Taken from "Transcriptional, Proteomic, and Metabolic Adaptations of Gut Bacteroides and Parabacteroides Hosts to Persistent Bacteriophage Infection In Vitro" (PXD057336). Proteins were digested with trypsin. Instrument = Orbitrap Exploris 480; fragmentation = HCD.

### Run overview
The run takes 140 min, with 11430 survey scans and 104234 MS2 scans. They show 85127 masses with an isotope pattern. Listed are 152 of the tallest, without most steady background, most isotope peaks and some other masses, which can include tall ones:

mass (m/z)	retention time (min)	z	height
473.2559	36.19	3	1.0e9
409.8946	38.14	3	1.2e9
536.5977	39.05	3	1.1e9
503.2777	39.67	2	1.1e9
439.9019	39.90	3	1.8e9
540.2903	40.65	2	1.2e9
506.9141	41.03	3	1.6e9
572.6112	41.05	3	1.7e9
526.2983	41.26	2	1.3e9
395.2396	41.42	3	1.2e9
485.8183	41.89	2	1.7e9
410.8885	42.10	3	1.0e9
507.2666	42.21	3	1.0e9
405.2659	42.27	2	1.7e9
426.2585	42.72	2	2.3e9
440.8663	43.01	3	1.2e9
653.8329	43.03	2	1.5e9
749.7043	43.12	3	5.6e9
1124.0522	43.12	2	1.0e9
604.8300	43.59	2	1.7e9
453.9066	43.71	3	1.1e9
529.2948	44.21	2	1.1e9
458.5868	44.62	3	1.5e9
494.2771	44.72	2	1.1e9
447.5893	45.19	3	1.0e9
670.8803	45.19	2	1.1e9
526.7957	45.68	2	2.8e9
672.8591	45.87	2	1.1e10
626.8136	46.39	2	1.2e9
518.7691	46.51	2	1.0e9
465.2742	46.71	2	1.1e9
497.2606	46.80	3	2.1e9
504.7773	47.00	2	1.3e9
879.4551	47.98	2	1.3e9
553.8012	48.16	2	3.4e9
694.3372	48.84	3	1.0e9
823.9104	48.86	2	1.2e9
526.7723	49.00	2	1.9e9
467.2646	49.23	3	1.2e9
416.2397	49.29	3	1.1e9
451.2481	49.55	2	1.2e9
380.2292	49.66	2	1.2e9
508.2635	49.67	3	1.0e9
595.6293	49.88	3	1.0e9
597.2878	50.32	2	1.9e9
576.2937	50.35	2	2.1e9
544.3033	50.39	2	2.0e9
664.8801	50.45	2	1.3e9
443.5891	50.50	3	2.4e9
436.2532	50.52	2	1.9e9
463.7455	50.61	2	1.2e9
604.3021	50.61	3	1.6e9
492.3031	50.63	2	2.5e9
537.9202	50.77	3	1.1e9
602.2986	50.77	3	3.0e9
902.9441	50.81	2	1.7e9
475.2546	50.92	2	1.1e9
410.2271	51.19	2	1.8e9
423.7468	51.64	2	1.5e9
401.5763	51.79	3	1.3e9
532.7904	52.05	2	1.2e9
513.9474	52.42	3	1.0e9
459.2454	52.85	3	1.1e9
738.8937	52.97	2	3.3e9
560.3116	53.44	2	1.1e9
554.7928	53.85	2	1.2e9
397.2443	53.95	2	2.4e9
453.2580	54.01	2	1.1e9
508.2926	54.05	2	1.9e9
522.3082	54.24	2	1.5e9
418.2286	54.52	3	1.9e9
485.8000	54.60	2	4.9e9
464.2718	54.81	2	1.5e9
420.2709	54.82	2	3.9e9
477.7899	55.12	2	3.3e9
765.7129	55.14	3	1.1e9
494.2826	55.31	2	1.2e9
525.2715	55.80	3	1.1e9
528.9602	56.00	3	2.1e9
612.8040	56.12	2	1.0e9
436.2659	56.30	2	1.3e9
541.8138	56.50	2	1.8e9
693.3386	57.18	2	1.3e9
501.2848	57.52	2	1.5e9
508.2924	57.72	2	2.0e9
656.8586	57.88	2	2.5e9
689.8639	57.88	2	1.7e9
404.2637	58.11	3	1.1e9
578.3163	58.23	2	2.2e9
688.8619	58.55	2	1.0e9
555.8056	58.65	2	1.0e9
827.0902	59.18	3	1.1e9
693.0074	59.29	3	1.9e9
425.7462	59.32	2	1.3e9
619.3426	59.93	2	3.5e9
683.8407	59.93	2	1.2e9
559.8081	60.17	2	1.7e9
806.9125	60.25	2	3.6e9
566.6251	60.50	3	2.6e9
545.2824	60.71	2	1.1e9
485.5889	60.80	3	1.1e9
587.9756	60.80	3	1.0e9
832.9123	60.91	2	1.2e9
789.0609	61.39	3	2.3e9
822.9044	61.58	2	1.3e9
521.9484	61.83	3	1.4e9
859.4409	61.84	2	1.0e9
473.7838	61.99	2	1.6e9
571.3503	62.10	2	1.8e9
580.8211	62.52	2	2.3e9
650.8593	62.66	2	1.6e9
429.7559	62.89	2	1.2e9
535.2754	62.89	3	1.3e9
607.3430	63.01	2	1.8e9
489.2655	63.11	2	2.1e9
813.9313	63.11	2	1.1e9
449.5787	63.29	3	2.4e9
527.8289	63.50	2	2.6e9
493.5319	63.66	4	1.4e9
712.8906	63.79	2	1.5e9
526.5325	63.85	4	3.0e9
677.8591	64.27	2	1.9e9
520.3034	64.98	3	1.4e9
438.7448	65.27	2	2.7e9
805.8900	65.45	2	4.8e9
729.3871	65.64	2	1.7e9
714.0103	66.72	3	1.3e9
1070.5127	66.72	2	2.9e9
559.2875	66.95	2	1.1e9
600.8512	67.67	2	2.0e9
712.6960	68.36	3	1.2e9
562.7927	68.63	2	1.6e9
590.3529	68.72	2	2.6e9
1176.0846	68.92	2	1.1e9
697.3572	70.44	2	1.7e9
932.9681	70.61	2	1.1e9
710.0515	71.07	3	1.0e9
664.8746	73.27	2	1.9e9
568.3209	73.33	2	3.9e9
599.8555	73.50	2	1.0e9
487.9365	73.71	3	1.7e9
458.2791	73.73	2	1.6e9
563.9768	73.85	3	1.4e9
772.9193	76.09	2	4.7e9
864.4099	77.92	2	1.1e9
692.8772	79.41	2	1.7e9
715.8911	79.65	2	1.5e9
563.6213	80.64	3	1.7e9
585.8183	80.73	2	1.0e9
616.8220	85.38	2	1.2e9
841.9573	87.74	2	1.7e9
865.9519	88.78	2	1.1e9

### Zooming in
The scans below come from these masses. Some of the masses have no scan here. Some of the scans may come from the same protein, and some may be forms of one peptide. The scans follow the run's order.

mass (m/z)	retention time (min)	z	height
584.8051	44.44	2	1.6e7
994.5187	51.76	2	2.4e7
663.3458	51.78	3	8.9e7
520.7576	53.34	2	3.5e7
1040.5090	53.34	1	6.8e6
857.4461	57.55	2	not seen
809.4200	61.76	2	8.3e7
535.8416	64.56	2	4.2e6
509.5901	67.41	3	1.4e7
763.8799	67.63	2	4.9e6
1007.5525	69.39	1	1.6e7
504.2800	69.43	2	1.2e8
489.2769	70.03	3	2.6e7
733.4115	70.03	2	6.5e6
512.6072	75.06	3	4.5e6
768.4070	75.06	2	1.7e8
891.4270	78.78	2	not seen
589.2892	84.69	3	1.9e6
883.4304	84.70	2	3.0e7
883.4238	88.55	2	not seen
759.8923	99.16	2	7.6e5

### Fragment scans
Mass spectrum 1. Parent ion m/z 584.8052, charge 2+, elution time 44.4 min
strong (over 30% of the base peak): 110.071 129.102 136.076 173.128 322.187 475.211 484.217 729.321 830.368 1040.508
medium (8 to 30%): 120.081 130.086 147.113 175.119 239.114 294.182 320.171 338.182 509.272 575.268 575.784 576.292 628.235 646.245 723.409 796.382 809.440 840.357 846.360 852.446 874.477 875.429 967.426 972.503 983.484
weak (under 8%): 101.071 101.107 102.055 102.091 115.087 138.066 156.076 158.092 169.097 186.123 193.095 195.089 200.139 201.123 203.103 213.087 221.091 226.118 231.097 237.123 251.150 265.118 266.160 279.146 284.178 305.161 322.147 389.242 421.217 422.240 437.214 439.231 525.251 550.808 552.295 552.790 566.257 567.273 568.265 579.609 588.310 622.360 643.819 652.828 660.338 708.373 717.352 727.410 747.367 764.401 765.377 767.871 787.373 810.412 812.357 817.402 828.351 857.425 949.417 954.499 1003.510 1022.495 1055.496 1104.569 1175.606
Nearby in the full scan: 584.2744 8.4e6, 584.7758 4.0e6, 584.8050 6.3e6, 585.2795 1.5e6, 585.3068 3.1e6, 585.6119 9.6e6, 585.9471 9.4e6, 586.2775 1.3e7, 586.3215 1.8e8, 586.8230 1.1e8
Fragment ions: 147.11: y1 +K; 294.18: y2 +F; 422.24: y3 +Q; 509.27: y4 +S; 622.36: y5 +I; 723.41: y6 +T; 852.45: y7 +E; 983.48: y8 +M; 1040.51: y9 +G; 186.12: b2 +KG; 660.34: b6; 747.37: b7 +S; 875.43: b8 +Q; 1022.50: b9 +F; 129.10: y1-H2O; 130.09: y1-NH3; 169.10: b2-NH3; 857.43: b8-H2O; 101.11: a1; 576.29: parent-NH3++; 101.07: imm(Q); 102.06: imm(E); 120.08: imm(F)
Call: KGMETISQFK (firm, 99%)
Likely also present: SIHTYEDFR/2 at m/z 584.27, with 175.12: y1; 201.12: b2; 322.19: y2; 338.18: b3; 437.21: y3; 439.23: b4; 566.26: y4; 729.32: y5; 830.37: y6; 846.36: b7; 967.43: y7

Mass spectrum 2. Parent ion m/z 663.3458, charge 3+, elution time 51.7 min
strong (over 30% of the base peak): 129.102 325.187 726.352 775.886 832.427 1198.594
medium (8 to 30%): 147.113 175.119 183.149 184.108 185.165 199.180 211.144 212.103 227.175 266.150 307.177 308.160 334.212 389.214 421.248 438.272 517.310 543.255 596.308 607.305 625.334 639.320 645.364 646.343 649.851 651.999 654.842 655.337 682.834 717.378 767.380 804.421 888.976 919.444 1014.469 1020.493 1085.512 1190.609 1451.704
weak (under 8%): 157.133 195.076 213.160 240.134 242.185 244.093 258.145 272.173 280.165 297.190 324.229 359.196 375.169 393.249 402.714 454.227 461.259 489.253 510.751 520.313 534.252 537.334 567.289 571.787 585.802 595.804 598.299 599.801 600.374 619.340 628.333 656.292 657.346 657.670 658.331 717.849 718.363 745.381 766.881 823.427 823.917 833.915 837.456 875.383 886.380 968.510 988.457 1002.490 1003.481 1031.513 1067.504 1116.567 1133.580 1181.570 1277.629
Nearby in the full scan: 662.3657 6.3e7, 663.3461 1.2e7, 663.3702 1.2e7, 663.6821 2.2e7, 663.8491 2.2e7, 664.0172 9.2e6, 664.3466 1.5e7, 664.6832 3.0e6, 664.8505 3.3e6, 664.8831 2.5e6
Fragment ions: 147.11: y1 +K; 389.21: y3 +NQ; 517.31: y4 +K; 359.20: y6++ +AE; 804.42: y7 +S; 402.71: y7++; 919.44: y8 +D; 1020.49: y9 +T; 510.75: y9++; 1133.58: y10 +L; 567.29: y10++; 1190.61: y11 +G; 595.80: y11++; 1277.63: y12 +S; 639.32: y12++; 682.83: y13++ +S; 1451.70: y14 +S; 726.35: y14++; 775.89: y15++ +V; 832.43: y16++ +I; 888.98: y17++ +I; 625.33: y18+++ +P; 212.10: b2 +NP; 325.19: b3 +I; 438.27: b4 +I; 537.33: b5 +V; 129.10: y1-H2O; 258.15: y2-NH3; 1002.49: y9-H2O; 766.88: y15-H2O++; 767.38: y15-NH3++; 823.43: y16-H2O++; 823.92: y16-NH3++; 195.08: b2-NH3; 307.18: b3-H2O; 308.16: b3-NH3; 421.25: b4-NH3; 520.31: b5-NH3; 184.11: a2; 297.19: a3; 657.35: parent-H2O+++; 657.67: parent-NH3+++; 183.15: internal PI-CO; 185.17: internal IV-CO; 199.18: internal II-CO; 211.14: internal PI; 213.16: internal IV; 227.18: internal II; 324.23: internal PII; 596.31: y11++ isotope
Call: NPIIVSSSGLTDSAEKNQK (firm, 99%)

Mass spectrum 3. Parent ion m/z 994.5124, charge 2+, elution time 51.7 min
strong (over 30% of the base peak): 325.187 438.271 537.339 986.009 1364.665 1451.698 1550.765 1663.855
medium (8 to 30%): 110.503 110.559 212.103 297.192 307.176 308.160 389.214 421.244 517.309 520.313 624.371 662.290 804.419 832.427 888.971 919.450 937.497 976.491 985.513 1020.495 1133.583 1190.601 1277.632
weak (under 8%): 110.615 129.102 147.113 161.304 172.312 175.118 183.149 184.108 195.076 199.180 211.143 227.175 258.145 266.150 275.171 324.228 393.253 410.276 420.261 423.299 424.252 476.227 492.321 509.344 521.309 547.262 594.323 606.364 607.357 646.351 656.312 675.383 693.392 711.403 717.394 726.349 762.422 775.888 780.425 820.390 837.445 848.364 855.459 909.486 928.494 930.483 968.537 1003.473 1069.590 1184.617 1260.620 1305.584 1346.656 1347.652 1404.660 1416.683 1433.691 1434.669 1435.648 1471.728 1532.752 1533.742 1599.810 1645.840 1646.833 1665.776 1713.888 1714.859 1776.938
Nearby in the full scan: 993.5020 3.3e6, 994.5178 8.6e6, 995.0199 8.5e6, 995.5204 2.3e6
The same neutral mass as scan 2, at another charge and at about the same time. The peaks in common include that scan's y10, y11, y12, y14, y14++, y15++, y16++ and y17++.
Fragment ions: 147.11: y1 +K; 275.17: y2 +Q; 389.21: y3 +N; 517.31: y4 +K; 646.35: y5 +E; 717.39: y6 +A; 804.42: y7 +S; 919.45: y8 +D; 1020.50: y9 +T; 1133.58: y10 +L; 1190.60: y11 +G; 1277.63: y12 +S; 1364.67: y13 +S; 1451.70: y14 +S; 726.35: y14++; 1550.77: y15 +V; 775.89: y15++; 1663.86: y16 +I; 832.43: y16++; 1776.94: y17 +I; 888.97: y17++; 937.50: y18++ +P; 212.10: b2 +NP; 325.19: b3 +I; 438.27: b4 +I; 537.34: b5 +V; 624.37: b6 +S; 711.40: b7 +S; 855.46: b9 +SG; 968.54: b10 +L; 1069.59: b11 +T; 1184.62: b12 +D; 1471.73: b15 +SAE; 1599.81: b16 +K; 129.10: y1-H2O; 258.15: y2-NH3; 1003.47: y9-NH3; 1346.66: y13-H2O; 1433.69: y14-H2O; 1434.67: y14-NH3; 1532.75: y15-H2O; 1533.74: y15-NH3; 1645.84: y16-H2O; 1646.83: y16-NH3; 928.49: y18-H2O++; 195.08: b2-NH3; 307.18: b3-H2O; 308.16: b3-NH3; 420.26: b4-H2O; 421.24: b4-NH3; 520.31: b5-NH3; 606.36: b6-H2O; 693.39: b7-H2O; 780.43: b8-H2O; 837.45: b9-H2O; 184.11: a2; 297.19: a3; 410.28: a4; 509.34: a5; 985.51: parent-H2O++; 986.01: parent-NH3++; 183.15: internal PI-CO; 199.18: internal II-CO; 211.14: internal PI; 227.18: internal II; 324.23: internal PII; 423.30: internal PIIV; 1347.65: y13-H2O isotope
Call: NPIIVSSSGLTDSAEKNQK (good, 90%)

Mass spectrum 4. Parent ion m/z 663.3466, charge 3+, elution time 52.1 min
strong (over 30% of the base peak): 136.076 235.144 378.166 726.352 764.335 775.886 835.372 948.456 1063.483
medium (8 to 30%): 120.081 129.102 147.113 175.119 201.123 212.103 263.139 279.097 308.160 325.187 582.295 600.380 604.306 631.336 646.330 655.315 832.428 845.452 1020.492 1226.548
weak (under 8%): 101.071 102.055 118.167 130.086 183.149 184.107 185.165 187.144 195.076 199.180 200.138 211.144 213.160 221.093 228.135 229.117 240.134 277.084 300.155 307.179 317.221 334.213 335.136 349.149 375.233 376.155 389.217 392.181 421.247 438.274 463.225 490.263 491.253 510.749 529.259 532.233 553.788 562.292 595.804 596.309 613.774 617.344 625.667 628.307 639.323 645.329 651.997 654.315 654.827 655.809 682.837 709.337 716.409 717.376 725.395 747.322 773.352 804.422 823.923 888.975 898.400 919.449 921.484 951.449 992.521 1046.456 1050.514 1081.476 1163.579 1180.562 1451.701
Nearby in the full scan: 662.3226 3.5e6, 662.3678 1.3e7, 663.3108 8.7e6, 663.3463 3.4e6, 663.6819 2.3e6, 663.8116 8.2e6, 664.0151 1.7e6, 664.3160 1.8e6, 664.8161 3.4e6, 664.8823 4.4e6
The same precursor as scan 2 and at about the same time. Recurring here: scan 2's y11++, y12++, y13++, y14, y14++, y15++, y16++ and y17++.
Fragment ions: 147.11: y1 +K; 389.22: y3 +NQ; 804.42: y7; 919.45: y8 +D; 1020.49: y9 +T; 510.75: y9++; 595.80: y11++ +GL; 639.32: y12++ +S; 682.84: y13++ +S; 1451.70: y14 +S; 726.35: y14++; 775.89: y15++ +V; 832.43: y16++ +I; 888.98: y17++ +I; 212.10: b2 +NP; 325.19: b3 +I; 438.27: b4 +I; 129.10: y1-H2O; 130.09: y1-NH3; 823.92: y16-NH3++; 195.08: b2-NH3; 307.18: b3-H2O; 308.16: b3-NH3; 421.25: b4-NH3; 184.11: a2; 101.07: imm(Q); 102.06: imm(E); 596.31: y11++ isotope
Call: NPIIVSSSGLTDSAEKNQK (firm, 99%)
Likely also present: VYDLAC[Carbamidomethyl]NDTVR/2 at m/z 663.31, with 175.12: y1; 263.14: b2; 375.23: y3; 378.17: b3; 490.26: y4; 491.25: b4; 604.31: y5; 764.34: y6; 835.37: y7; 948.46: y8; 1063.48: y9; 1226.55: y10

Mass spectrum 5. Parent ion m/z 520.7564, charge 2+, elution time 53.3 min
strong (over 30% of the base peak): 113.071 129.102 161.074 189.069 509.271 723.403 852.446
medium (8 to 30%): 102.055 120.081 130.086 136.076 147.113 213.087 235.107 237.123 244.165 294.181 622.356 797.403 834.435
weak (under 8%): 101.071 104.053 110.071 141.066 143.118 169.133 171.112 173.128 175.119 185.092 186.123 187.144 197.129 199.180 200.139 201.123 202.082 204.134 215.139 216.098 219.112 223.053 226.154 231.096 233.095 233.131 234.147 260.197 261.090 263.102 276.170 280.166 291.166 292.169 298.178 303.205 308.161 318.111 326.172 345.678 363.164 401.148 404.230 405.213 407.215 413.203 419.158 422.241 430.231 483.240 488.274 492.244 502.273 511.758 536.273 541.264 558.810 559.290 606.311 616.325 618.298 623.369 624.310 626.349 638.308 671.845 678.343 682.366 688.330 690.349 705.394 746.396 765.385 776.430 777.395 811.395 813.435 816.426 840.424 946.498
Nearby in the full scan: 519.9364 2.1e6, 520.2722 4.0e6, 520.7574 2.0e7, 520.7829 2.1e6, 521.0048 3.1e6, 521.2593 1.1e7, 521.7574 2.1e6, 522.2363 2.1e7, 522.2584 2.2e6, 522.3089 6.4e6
Against scan 1, the neutral mass is about 128.10 Da lighter. The peaks in common include that scan's y1, y2, y3, y4, y5, y6 and y7.
Fragment ions: 147.11: y1 +K; 294.18: y2 +F; 422.24: y3 +Q; 509.27: y4 +S; 622.36: y5 +I; 723.40: y6 +T; 852.45: y7 +E; 492.24: y8++ +M; 189.07: b2 +GM; 318.11: b3 +E; 419.16: b4 +T; 129.10: y1-H2O; 130.09: y1-NH3; 276.17: y2-H2O; 404.23: y3-H2O; 405.21: y3-NH3; 705.39: y6-H2O; 834.44: y7-H2O; 483.24: y8-H2O++; 401.15: b4-H2O; 161.07: a2; 173.13: internal IS-CO; 187.14: internal TI-CO; 197.13: internal TI-H2O; 201.12: internal IS; 213.09: internal ET-H2O; 215.14: internal TI; 216.10: internal SQ; 231.10: internal ET; 233.10: internal ME-CO; 261.09: internal ME; 363.16: internal SQF; 430.23: internal TISQ; 101.07: imm(Q); 102.06: imm(E); 104.05: imm(M); 120.08: imm(F)
Call: GMETISQFK (firm, 99%)

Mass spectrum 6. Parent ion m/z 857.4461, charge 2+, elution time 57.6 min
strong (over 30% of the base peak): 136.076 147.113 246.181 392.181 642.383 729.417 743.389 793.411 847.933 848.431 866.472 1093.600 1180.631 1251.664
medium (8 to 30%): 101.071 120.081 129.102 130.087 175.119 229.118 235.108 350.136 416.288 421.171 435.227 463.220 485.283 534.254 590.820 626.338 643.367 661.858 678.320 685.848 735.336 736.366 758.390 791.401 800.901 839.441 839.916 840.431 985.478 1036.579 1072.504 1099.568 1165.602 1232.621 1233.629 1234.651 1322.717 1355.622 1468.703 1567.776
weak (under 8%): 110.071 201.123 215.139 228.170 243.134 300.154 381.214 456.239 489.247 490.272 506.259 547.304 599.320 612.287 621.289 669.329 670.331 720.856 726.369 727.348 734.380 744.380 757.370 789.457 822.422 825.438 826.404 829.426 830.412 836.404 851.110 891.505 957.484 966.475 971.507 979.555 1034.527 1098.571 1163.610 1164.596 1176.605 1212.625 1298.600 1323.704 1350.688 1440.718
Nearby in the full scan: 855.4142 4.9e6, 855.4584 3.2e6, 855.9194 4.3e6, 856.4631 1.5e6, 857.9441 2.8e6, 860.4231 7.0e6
Fragment ions: 147.11: y1 +K; 246.18: y2 +V; 416.29: y4 +GI; 642.38: y6 +PE; 729.42: y7 +S; 866.47: y8 +H; 979.56: y9 +I; 1036.58: y10 +G; 1093.60: y11 +G; 547.30: y11++; 1180.63: y12 +S; 590.82: y12++; 1251.66: y13 +A; 626.34: y13++; 1322.72: y14 +A; 661.86: y14++; 743.39: y15++ +Y; 800.90: y16++ +D; 229.12: b2 +LD; 392.18: b3 +Y; 463.22: b4 +A; 534.25: b5 +A; 621.29: b6 +S; 735.34: b8 +GG; 985.48: b10 +IH; 1072.50: b11 +S; 1298.60: b13 +PE; 1355.62: b14 +G; 1468.70: b15 +I; 1567.78: b16 +V; 129.10: y1-H2O; 130.09: y1-NH3; 228.17: y2-H2O; 1163.61: y12-NH3; 1234.65: y13-NH3; 734.38: y15-H2O++; 830.41: b9-H2O; 201.12: a2; 435.23: a4; 506.26: a5; 957.48: a10; 1440.72: a15; 235.11: internal YA; 300.15: internal EGI; 350.14: internal DYA; 421.17: internal DYAA; 110.07: imm(H); 136.08: imm(Y)
Call: LDYAASGGIHSPEGIVK (firm, 99%)

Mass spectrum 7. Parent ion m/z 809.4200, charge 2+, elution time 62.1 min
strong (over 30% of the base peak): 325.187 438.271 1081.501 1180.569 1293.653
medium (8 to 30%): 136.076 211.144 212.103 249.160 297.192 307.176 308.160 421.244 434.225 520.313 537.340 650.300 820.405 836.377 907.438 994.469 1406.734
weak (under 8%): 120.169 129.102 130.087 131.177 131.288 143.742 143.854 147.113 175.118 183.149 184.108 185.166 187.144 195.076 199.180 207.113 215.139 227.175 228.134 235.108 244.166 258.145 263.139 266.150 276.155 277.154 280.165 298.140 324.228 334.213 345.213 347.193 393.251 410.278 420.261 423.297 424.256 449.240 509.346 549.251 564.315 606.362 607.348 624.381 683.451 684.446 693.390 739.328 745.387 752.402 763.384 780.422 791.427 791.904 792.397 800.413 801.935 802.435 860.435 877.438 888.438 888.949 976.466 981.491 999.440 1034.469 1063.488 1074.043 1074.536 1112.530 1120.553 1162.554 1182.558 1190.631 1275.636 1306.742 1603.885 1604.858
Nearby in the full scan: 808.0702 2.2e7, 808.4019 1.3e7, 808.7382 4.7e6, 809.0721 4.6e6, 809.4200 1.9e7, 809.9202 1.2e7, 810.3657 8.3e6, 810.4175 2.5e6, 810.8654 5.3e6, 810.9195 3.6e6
Against scan 3, this peptide measures about 370.18 Da lighter. Shared peaks include that scan's b2, b3, b4, b5 and y1. Shifted by that mass: scan 3's y7 to 434.23 (y4 here), y9 to 650.30 (y6 here), y10 to 763.38 (y7 here), y11 to 820.41 (y8 here), y12 to 907.44 (y9 here).
Fragment ions: 147.11: y1 +K; 276.16: y2 +E; 347.19: y3 +A; 434.23: y4 +S; 549.25: y5 +D; 650.30: y6 +T; 763.38: y7 +L; 820.41: y8 +G; 907.44: y9 +S; 994.47: y10 +S; 1081.50: y11 +S; 1180.57: y12 +V; 1293.65: y13 +I; 1406.73: y14 +I; 752.40: y15++ +P; 212.10: b2 +NP; 325.19: b3 +I; 438.27: b4 +I; 537.34: b5 +V; 129.10: y1-H2O; 130.09: y1-NH3; 258.15: y2-H2O; 976.47: y10-H2O; 1063.49: y11-H2O; 1162.55: y12-H2O; 1275.64: y13-H2O; 195.08: b2-NH3; 307.18: b3-H2O; 308.16: b3-NH3; 420.26: b4-H2O; 421.24: b4-NH3; 520.31: b5-NH3; 606.36: b6-H2O; 607.35: b6-NH3; 693.39: b7-H2O; 780.42: b8-H2O; 184.11: a2; 297.19: a3; 410.28: a4; 509.35: a5; 800.41: parent-H2O++; 183.15: internal PI-CO; 187.14: internal LT-CO; 199.18: internal II-CO; 211.14: internal PI; 215.14: internal LT; 227.18: internal II; 324.23: internal PII; 423.30: internal PIIV
Call: NPIIVSSSGLTDSAEK (firm, 99%)
Likely also present: GYSAELYPDGEAGYK/2 at m/z 810.36, with 739.33: y7; 836.38: y8; 999.44: y9; 1112.53: y10

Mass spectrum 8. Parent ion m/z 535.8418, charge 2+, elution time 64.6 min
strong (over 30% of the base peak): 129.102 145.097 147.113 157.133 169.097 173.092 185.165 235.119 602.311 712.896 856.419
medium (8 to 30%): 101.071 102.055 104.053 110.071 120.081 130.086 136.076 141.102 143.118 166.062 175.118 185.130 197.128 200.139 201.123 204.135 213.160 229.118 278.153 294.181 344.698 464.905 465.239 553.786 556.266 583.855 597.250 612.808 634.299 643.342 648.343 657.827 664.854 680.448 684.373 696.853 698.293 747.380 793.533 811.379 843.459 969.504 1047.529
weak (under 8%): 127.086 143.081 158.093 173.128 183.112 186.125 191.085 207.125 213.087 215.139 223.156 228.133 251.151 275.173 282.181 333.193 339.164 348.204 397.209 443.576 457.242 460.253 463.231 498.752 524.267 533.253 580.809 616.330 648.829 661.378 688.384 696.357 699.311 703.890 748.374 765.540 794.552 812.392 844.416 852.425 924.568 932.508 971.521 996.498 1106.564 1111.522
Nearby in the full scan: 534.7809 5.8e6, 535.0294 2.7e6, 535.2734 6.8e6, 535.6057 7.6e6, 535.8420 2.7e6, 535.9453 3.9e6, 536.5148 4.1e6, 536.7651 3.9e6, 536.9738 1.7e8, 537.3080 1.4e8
Fragment ions: 147.11: y1 +K; 278.15: y2 +M; 201.12: b2 +TV; 680.45: b6; 793.53: b7 +I; 924.57: b8 +M; 129.10: y1-H2O; 130.09: y1-NH3; 183.11: b2-H2O; 173.13: a2; 765.54: a7; 104.05: imm(M)
Call: TVRIPIIMK (good, 90%)
Likely also present: TAVEPHIGDVQYFK/3 at m/z 535.27, with 173.09: b2; 294.18: y2; 457.24: y3; 684.37: y5; 856.42: y7; 969.50: y8; 1106.56: y9

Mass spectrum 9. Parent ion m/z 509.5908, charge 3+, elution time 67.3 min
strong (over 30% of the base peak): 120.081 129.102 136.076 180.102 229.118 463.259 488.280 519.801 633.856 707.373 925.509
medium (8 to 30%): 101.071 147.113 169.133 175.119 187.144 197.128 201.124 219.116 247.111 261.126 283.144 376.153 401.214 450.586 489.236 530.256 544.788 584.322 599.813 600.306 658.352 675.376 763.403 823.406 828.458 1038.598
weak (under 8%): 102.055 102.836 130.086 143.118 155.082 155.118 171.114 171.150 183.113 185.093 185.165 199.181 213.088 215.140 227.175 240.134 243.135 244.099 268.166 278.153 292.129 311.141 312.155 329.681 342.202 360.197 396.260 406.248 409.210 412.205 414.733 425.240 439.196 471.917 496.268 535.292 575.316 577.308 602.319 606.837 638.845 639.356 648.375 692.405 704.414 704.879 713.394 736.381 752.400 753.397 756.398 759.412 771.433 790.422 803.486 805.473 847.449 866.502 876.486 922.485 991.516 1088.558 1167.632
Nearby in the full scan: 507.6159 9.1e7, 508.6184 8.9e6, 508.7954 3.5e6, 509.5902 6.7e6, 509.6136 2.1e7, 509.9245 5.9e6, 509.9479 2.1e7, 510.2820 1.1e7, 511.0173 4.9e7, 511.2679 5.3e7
Fragment ions: 147.11: y1 +K; 278.15: y2 +M; 406.25: y3 +K; 535.29: y4 +E; 648.38: y5 +I; 763.40: y6 +D; 876.49: y7 +I; 991.52: y8 +D; 1088.56: y9 +P; 544.79: y9++; 311.14: b2 +FY; 439.20: b3 +Q; 129.10: y1-H2O; 130.09: y1-NH3; 261.13: y2-NH3; 599.81: y10-H2O++; 600.31: y10-NH3++; 283.14: a2; 101.07: imm(Q); 102.06: imm(E); 120.08: imm(F); 136.08: imm(Y)
Call: FYQPDIDIEKMK (firm, 99%)
Likely also present: IM[Oxidation]VELPGIKEPER/3 at m/z 509.61, with 175.12: y1; 360.20: b3; 401.21: y3; 489.24: b4; 530.26: y4; 602.32: b5; 658.35: y5; 756.40: b7; 771.43: y6; 828.46: y7; 925.51: y8; 1038.60: y9; 1167.63: y10

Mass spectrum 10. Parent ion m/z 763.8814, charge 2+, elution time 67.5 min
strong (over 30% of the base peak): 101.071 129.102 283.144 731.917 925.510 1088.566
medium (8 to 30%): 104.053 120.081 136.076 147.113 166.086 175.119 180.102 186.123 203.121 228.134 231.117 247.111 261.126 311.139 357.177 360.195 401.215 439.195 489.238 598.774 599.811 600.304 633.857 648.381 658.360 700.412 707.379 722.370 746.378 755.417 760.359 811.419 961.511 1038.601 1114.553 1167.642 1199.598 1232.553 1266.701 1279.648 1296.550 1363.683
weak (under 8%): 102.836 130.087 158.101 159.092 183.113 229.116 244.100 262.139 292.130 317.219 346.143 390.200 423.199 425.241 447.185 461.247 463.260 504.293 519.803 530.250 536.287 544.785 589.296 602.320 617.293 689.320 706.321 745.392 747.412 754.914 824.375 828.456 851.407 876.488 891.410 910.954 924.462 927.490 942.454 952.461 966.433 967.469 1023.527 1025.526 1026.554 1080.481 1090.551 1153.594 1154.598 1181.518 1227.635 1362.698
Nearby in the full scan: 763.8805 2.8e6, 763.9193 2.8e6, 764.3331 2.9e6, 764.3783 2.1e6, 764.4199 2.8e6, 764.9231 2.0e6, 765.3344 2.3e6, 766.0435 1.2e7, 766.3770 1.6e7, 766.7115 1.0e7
Same neutral mass as scan 9, at another charge and at about the same time. Shared peaks include that scan's b2, b3, y1, y5, y7, y9 and y9++.
Fragment ions: 147.11: y1 +K; 648.38: y5; 876.49: y7 +ID; 1088.57: y9 +PD; 544.79: y9++; 311.14: b2 +FY; 439.20: b3 +Q; 129.10: y1-H2O; 130.09: y1-NH3; 261.13: y2-NH3; 745.39: y6-H2O; 746.38: y6-NH3; 1199.60: y10-NH3; 599.81: y10-H2O++; 600.30: y10-NH3++; 283.14: a2; 101.07: imm(Q); 104.05: imm(M); 120.08: imm(F); 136.08: imm(Y)
Call: FYQPDIDIEKMK (good, 90%)
Likely also present: MVDTNDEWIM[Oxidation]TR/2 at m/z 763.83, with 175.12: y1; 231.12: b2; 346.14: b3; 423.20: y3; 536.29: y4; 722.37: y5; 851.41: y6; 966.43: y7; 1080.48: y8; 1181.52: y9; 1296.55: y10

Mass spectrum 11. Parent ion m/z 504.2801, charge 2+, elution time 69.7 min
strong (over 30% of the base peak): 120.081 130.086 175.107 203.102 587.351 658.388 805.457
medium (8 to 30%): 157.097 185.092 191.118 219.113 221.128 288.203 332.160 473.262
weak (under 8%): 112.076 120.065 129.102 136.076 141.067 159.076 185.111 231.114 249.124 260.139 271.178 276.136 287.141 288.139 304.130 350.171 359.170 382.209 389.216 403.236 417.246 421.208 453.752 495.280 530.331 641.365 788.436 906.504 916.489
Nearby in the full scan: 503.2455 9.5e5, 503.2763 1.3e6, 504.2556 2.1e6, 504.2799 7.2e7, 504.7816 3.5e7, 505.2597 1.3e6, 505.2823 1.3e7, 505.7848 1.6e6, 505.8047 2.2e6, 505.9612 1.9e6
Fragment ions: 288.20: y2 +LR; 417.25: y3 +E; 530.33: y4 +L; 587.35: y5 +G; 658.39: y6 +A; 805.46: y7 +F; 403.24: y7++; 906.50: y8 +T; 453.75: y8++; 203.10: b2 +TT; 350.17: b3 +F; 421.21: b4 +A; 271.18: y2-NH3; 641.37: y6-NH3; 788.44: y7-NH3; 185.09: b2-H2O; 332.16: b3-H2O; 175.11: a2; 191.12: internal FA-CO; 219.11: internal FA; 221.13: internal TF-CO; 231.11: internal TF-H2O; 249.12: internal TF; 276.14: internal FAG; 389.22: internal FAGL; 120.08: imm(F)
Call: TTFAGLELR (firm, 99%)

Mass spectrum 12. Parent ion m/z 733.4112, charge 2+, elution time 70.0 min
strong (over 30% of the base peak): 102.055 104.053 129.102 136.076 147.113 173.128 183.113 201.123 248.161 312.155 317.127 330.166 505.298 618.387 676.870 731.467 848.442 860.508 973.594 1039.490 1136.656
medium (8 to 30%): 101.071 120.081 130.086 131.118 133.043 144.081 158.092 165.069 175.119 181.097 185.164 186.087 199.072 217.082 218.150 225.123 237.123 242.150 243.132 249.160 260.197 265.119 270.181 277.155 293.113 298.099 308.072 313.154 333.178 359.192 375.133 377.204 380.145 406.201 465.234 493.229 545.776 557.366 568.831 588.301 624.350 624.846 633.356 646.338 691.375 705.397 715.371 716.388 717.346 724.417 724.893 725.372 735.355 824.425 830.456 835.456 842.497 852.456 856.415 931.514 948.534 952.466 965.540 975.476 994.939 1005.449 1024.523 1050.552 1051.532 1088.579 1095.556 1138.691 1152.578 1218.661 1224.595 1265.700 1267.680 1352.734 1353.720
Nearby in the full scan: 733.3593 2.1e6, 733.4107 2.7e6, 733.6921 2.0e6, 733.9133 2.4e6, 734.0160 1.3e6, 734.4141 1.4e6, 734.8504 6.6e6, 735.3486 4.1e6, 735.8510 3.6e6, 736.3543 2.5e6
Fragment ions: 147.11: y1 +K; 248.16: y2 +T; 377.20: y3 +E; 505.30: y4 +K; 618.39: y5 +I; 731.47: y6 +L; 860.51: y7 +E; 973.59: y8 +L; 1136.66: y9 +Y; 568.83: y9++; 1265.70: y10 +E; 633.36: y10++; 1352.73: y11 +S; 676.87: y11++; 201.12: b2 +LS; 330.17: b3 +E; 493.23: b4 +Y; 735.36: b6 +LE; 848.44: b7 +L; 1218.66: b10 +IKE; 129.10: y1-H2O; 130.09: y1-NH3; 359.19: y3-H2O; 842.50: y7-H2O; 624.35: y10-H2O++; 624.85: y10-NH3++; 183.11: b2-H2O; 312.16: b3-H2O; 588.30: b5-H2O; 717.35: b6-H2O; 173.13: a2; 465.23: a4; 724.89: parent-NH3++; 199.07: internal SE-H2O; 217.08: internal SE; 225.12: internal LE-H2O; 243.13: internal LE; 249.16: internal YL-CO; 265.12: internal EY-CO; 277.16: internal YL; 293.11: internal EY; 380.15: internal SEY; 102.06: imm(E); 136.08: imm(Y)
Call: LSEYLELIKETK (firm, 99%)

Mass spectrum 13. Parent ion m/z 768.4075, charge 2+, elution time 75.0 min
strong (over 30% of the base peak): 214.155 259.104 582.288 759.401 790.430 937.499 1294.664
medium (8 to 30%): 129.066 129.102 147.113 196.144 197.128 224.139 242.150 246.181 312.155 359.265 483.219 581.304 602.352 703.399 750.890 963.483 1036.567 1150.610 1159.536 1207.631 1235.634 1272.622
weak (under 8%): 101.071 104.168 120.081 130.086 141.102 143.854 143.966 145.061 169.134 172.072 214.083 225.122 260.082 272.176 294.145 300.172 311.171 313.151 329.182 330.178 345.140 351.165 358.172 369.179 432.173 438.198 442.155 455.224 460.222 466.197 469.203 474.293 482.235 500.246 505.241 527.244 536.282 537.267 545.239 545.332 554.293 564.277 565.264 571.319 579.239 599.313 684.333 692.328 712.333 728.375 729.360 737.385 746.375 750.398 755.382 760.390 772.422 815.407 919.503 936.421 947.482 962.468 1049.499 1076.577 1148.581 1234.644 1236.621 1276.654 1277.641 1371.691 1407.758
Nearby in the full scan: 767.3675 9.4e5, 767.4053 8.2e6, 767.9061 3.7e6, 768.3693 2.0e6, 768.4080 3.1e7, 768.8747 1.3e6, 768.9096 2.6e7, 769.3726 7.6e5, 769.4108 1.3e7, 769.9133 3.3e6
Fragment ions: 147.11: y1 +K; 246.18: y2 +V; 359.27: y3 +L; 474.29: y4 +D; 545.33: y5 +A; 602.35: y6 +G; 703.40: y7 +T; 790.43: y8 +S; 937.50: y9 +F; 1036.57: y10 +V; 1150.61: y11 +N; 1207.63: y12 +G; 1294.66: y13 +S; 1407.76: y14 +I; 242.15: b2 +QI; 329.18: b3 +S; 500.25: b5 +GN; 599.31: b6 +V; 129.10: y1-H2O; 130.09: y1-NH3; 772.42: y8-H2O; 1276.65: y13-H2O; 1277.64: y13-NH3; 224.14: b2-H2O; 225.12: b2-NH3; 311.17: b3-H2O; 312.16: b3-NH3; 369.18: b4-NH3; 482.24: b5-H2O; 483.22: b5-NH3; 581.30: b6-H2O; 582.29: b6-NH3; 728.38: b7-H2O; 729.36: b7-NH3; 815.41: b8-H2O; 1159.54: b12-H2O; 1272.62: b13-H2O; 1371.69: b14-H2O; 101.07: a1; 214.16: a2; 571.32: a6; 759.40: parent-H2O++; 129.07: internal GA; 145.06: internal SG; 172.07: internal GN; 259.10: internal SGN; 345.14: internal TGAD; 358.17: internal SGNV; 120.08: imm(F)
Call: QISGNVFSTGADLVK (firm, 99%)

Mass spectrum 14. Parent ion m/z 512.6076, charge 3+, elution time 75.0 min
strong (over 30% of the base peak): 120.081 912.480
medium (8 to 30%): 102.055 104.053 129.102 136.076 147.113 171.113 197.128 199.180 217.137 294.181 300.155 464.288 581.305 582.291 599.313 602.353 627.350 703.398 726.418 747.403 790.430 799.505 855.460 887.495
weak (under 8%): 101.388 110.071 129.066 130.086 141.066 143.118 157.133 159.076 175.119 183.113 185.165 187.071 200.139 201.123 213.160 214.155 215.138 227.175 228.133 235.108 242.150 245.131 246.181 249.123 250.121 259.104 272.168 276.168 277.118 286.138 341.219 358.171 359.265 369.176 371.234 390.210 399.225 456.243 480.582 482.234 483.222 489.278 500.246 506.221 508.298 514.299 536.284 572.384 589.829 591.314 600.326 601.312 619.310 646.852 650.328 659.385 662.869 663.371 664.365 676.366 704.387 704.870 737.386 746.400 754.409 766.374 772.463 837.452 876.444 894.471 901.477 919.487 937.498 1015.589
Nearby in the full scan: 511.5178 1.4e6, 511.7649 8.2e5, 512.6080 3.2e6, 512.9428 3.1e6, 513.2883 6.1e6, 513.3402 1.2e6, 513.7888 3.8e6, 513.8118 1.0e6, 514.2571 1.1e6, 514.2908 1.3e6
The same neutral mass as scan 13, at another charge and at about the same time. The peaks in common include that scan's b6, y1, y2, y3, y6, y7, y8 and y9.
Fragment ions: 147.11: y1 +K; 246.18: y2 +V; 359.27: y3 +L; 602.35: y6 +GAD; 703.40: y7 +T; 790.43: y8 +S; 937.50: y9 +F; 242.15: b2 +QI; 500.25: b5 +SGN; 599.31: b6 +V; 129.10: y1-H2O; 130.09: y1-NH3; 919.49: y9-H2O; 369.18: b4-NH3; 482.23: b5-H2O; 483.22: b5-NH3; 581.31: b6-H2O; 582.29: b6-NH3; 214.16: a2; 259.10: internal SGN; 358.17: internal SGNV; 120.08: imm(F)
Call: QISGNVFSTGADLVK (firm, 99%)
Likely also present: IGEVYGIFK/2 at m/z 513.29, with 171.11: b2; 294.18: y2; 300.16: b3; 399.23: b4; 464.29: y4; 619.31: b6; 627.35: y5; 726.42: y6; 855.46: y7; 912.48: y8

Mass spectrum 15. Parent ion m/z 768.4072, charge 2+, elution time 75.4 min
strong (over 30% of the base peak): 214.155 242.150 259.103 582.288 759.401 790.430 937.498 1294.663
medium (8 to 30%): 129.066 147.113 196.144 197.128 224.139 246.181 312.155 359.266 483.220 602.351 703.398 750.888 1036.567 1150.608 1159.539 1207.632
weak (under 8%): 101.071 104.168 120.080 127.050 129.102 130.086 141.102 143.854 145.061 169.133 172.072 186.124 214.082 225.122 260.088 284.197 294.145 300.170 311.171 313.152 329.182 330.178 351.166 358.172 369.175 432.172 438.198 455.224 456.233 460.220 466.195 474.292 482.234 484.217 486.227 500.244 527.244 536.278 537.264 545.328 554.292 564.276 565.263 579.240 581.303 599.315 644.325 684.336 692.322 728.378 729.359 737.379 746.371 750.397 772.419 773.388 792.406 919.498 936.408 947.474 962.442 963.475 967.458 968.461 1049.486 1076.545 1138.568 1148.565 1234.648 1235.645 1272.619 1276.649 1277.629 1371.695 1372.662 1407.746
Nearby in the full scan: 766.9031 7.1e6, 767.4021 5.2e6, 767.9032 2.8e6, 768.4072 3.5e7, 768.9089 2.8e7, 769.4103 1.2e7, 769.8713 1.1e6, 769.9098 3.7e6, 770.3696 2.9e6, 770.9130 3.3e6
The same precursor as scan 13 and at about the same time. Shared peaks include scan 13's y7, y8, y9, y10, y11, y12, y13 and y14.
Fragment ions: 147.11: y1 +K; 246.18: y2 +V; 359.27: y3 +L; 474.29: y4 +D; 545.33: y5 +A; 602.35: y6 +G; 703.40: y7 +T; 790.43: y8 +S; 937.50: y9 +F; 1036.57: y10 +V; 1150.61: y11 +N; 1207.63: y12 +G; 1294.66: y13 +S; 1407.75: y14 +I; 242.15: b2 +QI; 329.18: b3 +S; 500.24: b5 +GN; 599.32: b6 +V; 129.10: y1-H2O; 130.09: y1-NH3; 772.42: y8-H2O; 1276.65: y13-H2O; 1277.63: y13-NH3; 224.14: b2-H2O; 225.12: b2-NH3; 311.17: b3-H2O; 312.16: b3-NH3; 369.18: b4-NH3; 482.23: b5-H2O; 483.22: b5-NH3; 581.30: b6-H2O; 582.29: b6-NH3; 728.38: b7-H2O; 729.36: b7-NH3; 1159.54: b12-H2O; 1272.62: b13-H2O; 1371.70: b14-H2O; 1372.66: b14-NH3; 101.07: a1; 214.16: a2; 759.40: parent-H2O++; 127.05: internal SG-H2O; 129.07: internal GA; 145.06: internal SG; 172.07: internal GN; 259.10: internal SGN; 358.17: internal SGNV; 120.08: imm(F)
Call: QISGNVFSTGADLVK (firm, 99%)

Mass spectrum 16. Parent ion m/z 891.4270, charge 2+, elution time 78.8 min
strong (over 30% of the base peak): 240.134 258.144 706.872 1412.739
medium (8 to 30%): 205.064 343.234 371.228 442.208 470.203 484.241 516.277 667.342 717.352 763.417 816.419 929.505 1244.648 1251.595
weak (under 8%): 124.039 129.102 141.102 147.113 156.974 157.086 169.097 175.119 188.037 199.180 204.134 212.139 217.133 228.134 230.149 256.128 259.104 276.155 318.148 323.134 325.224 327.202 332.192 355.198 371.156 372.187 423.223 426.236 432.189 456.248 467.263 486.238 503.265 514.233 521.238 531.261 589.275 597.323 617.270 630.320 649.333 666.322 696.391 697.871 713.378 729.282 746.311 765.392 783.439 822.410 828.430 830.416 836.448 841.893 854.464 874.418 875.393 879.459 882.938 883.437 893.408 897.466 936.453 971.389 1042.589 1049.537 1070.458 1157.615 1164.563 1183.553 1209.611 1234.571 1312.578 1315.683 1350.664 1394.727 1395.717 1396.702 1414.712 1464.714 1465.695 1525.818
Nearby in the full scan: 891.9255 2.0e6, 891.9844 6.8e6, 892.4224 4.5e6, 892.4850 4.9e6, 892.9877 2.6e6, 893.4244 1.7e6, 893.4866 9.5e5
Fragment ions: 175.12: y1 +R; 666.32: y5; 765.39: y6 +V; 822.41: y7 +G; 936.45: y8 +N; 1049.54: y9 +L; 1164.56: y10 +D; 1251.60: y11 +S; 1350.66: y12 +V; 1464.71: y13 +N; 205.06: b2 +GM[Oxidation]; 318.15: b3 +L; 432.19: b4 +N; 531.26: b5 +V; 1234.57: y11-NH3; 467.26: b5-CH4SO; 514.23: b5-NH3; 503.27: a5
Call: GM[Oxidation]LNVSDLNGVNTFER (good, 90%)
Likely also present: GSIIPASDIIVSNPSQGK/2 at m/z 891.98, with 147.11: y1; 204.13: y2; 258.14: b3; 332.19: y3; 371.23: b4; 516.28: y5; 630.32: y6; 717.35: y7; 816.42: y8; 854.46: b9; 929.51: y9; 1042.59: y10; 1157.62: y11; 1244.65: y12; 1315.68: y13; 1412.74: y14; 1525.82: y15

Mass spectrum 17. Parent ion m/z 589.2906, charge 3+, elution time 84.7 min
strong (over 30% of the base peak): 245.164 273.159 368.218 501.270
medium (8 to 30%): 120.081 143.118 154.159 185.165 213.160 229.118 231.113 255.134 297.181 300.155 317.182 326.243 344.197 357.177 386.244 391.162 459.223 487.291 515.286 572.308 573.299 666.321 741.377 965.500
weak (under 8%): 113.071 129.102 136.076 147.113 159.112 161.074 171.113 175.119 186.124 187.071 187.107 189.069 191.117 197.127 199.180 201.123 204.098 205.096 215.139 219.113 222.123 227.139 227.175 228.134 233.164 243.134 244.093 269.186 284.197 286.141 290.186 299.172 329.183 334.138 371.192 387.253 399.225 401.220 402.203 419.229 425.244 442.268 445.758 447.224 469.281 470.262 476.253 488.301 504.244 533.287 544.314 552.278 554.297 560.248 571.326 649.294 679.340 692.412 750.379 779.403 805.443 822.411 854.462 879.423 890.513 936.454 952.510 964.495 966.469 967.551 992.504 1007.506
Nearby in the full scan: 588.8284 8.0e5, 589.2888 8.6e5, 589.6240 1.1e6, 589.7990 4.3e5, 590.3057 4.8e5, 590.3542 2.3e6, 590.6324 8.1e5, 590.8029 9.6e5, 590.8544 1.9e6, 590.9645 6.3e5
Compared with scan 16, the neutral mass is about 15.99 Da lighter. Shared peaks include that scan's y1, y5, y7 and y8. Shifted by that mass: that scan's b2 to 189.07.
Fragment ions: 175.12: y1 +R; 552.28: y4 +TFE; 666.32: y5 +N; 822.41: y7 +GV; 936.45: y8 +N; 189.07: b2 +GM; 649.29: y5-NH3; 161.07: a2; 120.08: imm(F)
Call: GMLNVSDLNGVNTFER (good, 90%)

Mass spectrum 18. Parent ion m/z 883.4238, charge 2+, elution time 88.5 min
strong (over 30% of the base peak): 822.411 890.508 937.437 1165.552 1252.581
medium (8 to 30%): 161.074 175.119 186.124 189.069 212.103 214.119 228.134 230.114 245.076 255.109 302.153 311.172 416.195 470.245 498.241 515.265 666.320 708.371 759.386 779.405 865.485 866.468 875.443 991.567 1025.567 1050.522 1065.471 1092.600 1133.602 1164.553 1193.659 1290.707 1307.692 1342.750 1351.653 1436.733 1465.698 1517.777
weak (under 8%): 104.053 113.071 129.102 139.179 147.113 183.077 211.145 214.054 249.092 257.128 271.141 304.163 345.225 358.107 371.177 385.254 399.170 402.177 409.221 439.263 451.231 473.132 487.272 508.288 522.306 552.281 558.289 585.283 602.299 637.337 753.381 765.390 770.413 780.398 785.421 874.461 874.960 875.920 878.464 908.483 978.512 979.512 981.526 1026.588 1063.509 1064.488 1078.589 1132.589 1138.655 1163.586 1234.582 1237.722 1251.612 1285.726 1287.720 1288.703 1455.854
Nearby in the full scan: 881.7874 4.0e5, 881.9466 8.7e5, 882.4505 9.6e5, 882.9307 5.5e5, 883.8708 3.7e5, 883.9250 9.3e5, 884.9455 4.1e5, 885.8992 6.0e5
Same neutral mass as scan 17, at another charge, but 4 min later. The peaks in common include that scan's b2, y1, y4, y5 and y7.
Fragment ions: 175.12: y1 +R; 304.16: y2 +E; 451.23: y3 +F; 552.28: y4 +T; 666.32: y5 +N; 765.39: y6 +V; 822.41: y7 +G; 1164.55: y10 +DLN; 189.07: b2 +GM; 302.15: b3 +L; 416.20: b4 +N; 515.27: b5 +V; 602.30: b6 +S; 1234.58: y11-NH3; 780.40: y14-H2O++; 399.17: b4-NH3; 498.24: b5-NH3; 161.07: a2; 487.27: a5; 271.14: internal NGV; 104.05: imm(M)
Call: GMLNVSDLNGVNTFER (good, 90%)

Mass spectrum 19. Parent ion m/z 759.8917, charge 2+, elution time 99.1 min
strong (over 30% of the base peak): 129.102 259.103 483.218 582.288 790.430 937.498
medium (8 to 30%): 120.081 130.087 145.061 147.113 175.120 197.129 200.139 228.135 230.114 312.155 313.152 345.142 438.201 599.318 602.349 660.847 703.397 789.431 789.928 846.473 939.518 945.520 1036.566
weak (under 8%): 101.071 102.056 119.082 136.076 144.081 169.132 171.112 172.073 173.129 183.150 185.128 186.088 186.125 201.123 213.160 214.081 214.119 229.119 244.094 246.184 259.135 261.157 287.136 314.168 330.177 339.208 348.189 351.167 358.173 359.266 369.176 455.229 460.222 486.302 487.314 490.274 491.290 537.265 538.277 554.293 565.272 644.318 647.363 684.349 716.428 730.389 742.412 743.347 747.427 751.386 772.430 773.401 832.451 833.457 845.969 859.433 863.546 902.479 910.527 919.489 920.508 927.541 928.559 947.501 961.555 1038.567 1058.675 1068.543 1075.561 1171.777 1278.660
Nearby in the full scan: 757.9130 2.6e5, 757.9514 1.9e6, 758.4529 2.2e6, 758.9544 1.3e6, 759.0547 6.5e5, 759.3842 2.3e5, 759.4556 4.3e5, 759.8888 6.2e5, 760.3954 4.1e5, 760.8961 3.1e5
Against scan 15, this peptide measures about 17.03 Da lighter. Recurring here: that scan's y1, y2, y3, y6, y7, y8, y9 and y10. Shifted by that mass: that scan's b3 to 312.16, b5 to 483.22, b6 to 582.29.
Fragment ions: 147.11: y1 +K; 246.18: y2 +V; 359.27: y3 +L; 602.35: y6 +GAD; 703.40: y7 +T; 790.43: y8 +S; 937.50: y9 +F; 1036.57: y10 +V; 312.16: b3 +[Gln->pyro-Glu]-QIS; 369.18: b4 +G; 483.22: b5 +N; 582.29: b6 +V; 129.10: y1-H2O; 130.09: y1-NH3; 773.40: y8-NH3; 919.49: y9-H2O; 351.17: b4-H2O; 197.13: a2; 554.29: a6; 751.39: parent-NH3++; 145.06: internal SG; 172.07: internal GN; 173.13: internal IS-CO; 186.13: internal NV-CO; 201.12: internal IS; 213.16: internal LV; 214.12: internal NV; 229.12: internal DL; 230.11: internal TGA; 244.09: internal GAD; 259.10: internal SGN; 345.14: internal TGAD; 358.17: internal SGNV; 101.07: imm(Q); 120.08: imm(F)
Call: [Gln->pyro-Glu]-QISGNVFSTGADLVK (firm, 99%)

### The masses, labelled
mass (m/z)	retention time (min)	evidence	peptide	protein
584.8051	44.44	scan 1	KGMETISQFK	dihydrouracil dehydrogenase (NAD(+)) (A0A3E4I5F2)
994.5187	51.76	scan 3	NPIIVSSSGLTDSAEKNQK	dihydrouracil dehydrogenase (NAD(+)) (A0A3E4I5F2)
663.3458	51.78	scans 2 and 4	NPIIVSSSGLTDSAEKNQK	dihydrouracil dehydrogenase (NAD(+)) (A0A3E4I5F2)
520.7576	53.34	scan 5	GMETISQFK	dihydrouracil dehydrogenase (NAD(+)) (A0A3E4I5F2)
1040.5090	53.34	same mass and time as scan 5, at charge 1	GMETISQFK	dihydrouracil dehydrogenase (NAD(+)) (A0A3E4I5F2)
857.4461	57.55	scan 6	LDYAASGGIHSPEGIVK	dihydrouracil dehydrogenase (NAD(+)) (A0A3E4I5F2)
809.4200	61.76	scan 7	NPIIVSSSGLTDSAEK	dihydrouracil dehydrogenase (NAD(+)) (A0A3E4I5F2)
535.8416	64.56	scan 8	TVRIPIIMK	dihydrouracil dehydrogenase (NAD(+)) (A0A3E4I5F2)
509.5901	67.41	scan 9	FYQPDIDIEKMK	dihydrouracil dehydrogenase (NAD(+)) (A0A3E4I5F2)
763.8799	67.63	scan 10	FYQPDIDIEKMK	dihydrouracil dehydrogenase (NAD(+)) (A0A3E4I5F2)
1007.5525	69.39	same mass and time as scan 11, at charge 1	TTFAGLELR	dihydrouracil dehydrogenase (NAD(+)) (A0A3E4I5F2)
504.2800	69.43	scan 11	TTFAGLELR	dihydrouracil dehydrogenase (NAD(+)) (A0A3E4I5F2)
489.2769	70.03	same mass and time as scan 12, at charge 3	LSEYLELIKETK	dihydrouracil dehydrogenase (NAD(+)) (A0A3E4I5F2)
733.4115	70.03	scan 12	LSEYLELIKETK	dihydrouracil dehydrogenase (NAD(+)) (A0A3E4I5F2)
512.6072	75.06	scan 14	QISGNVFSTGADLVK	dihydrouracil dehydrogenase (NAD(+)) (A0A3E4I5F2)
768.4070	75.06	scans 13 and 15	QISGNVFSTGADLVK	dihydrouracil dehydrogenase (NAD(+)) (A0A3E4I5F2)
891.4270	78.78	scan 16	GM[Oxidation]LNVSDLNGVNTFER	dihydrouracil dehydrogenase (NAD(+)) (A0A3E4I5F2)
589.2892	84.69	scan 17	GMLNVSDLNGVNTFER	dihydrouracil dehydrogenase (NAD(+)) (A0A3E4I5F2)
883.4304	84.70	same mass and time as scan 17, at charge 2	GMLNVSDLNGVNTFER	dihydrouracil dehydrogenase (NAD(+)) (A0A3E4I5F2)
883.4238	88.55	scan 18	GMLNVSDLNGVNTFER	dihydrouracil dehydrogenase (NAD(+)) (A0A3E4I5F2)
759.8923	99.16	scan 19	[Gln->pyro-Glu]-QISGNVFSTGADLVK	dihydrouracil dehydrogenase (NAD(+)) (A0A3E4I5F2)

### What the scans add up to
- Scans 1, 2, 3, 4, 5, 6, 7, 8, 9, 10, 11, 12, 13, 14, 15, 16, 17, 18 and 19: 11 peptides of dihydrouracil dehydrogenase (NAD(+)) (DW712_22425, A0A3E4I5F2, Bacteroides intestinalis). These scans cover residues 6-33, 81-92, 158-166, 195-221, 236-252 and 289-314 of its 325 residues.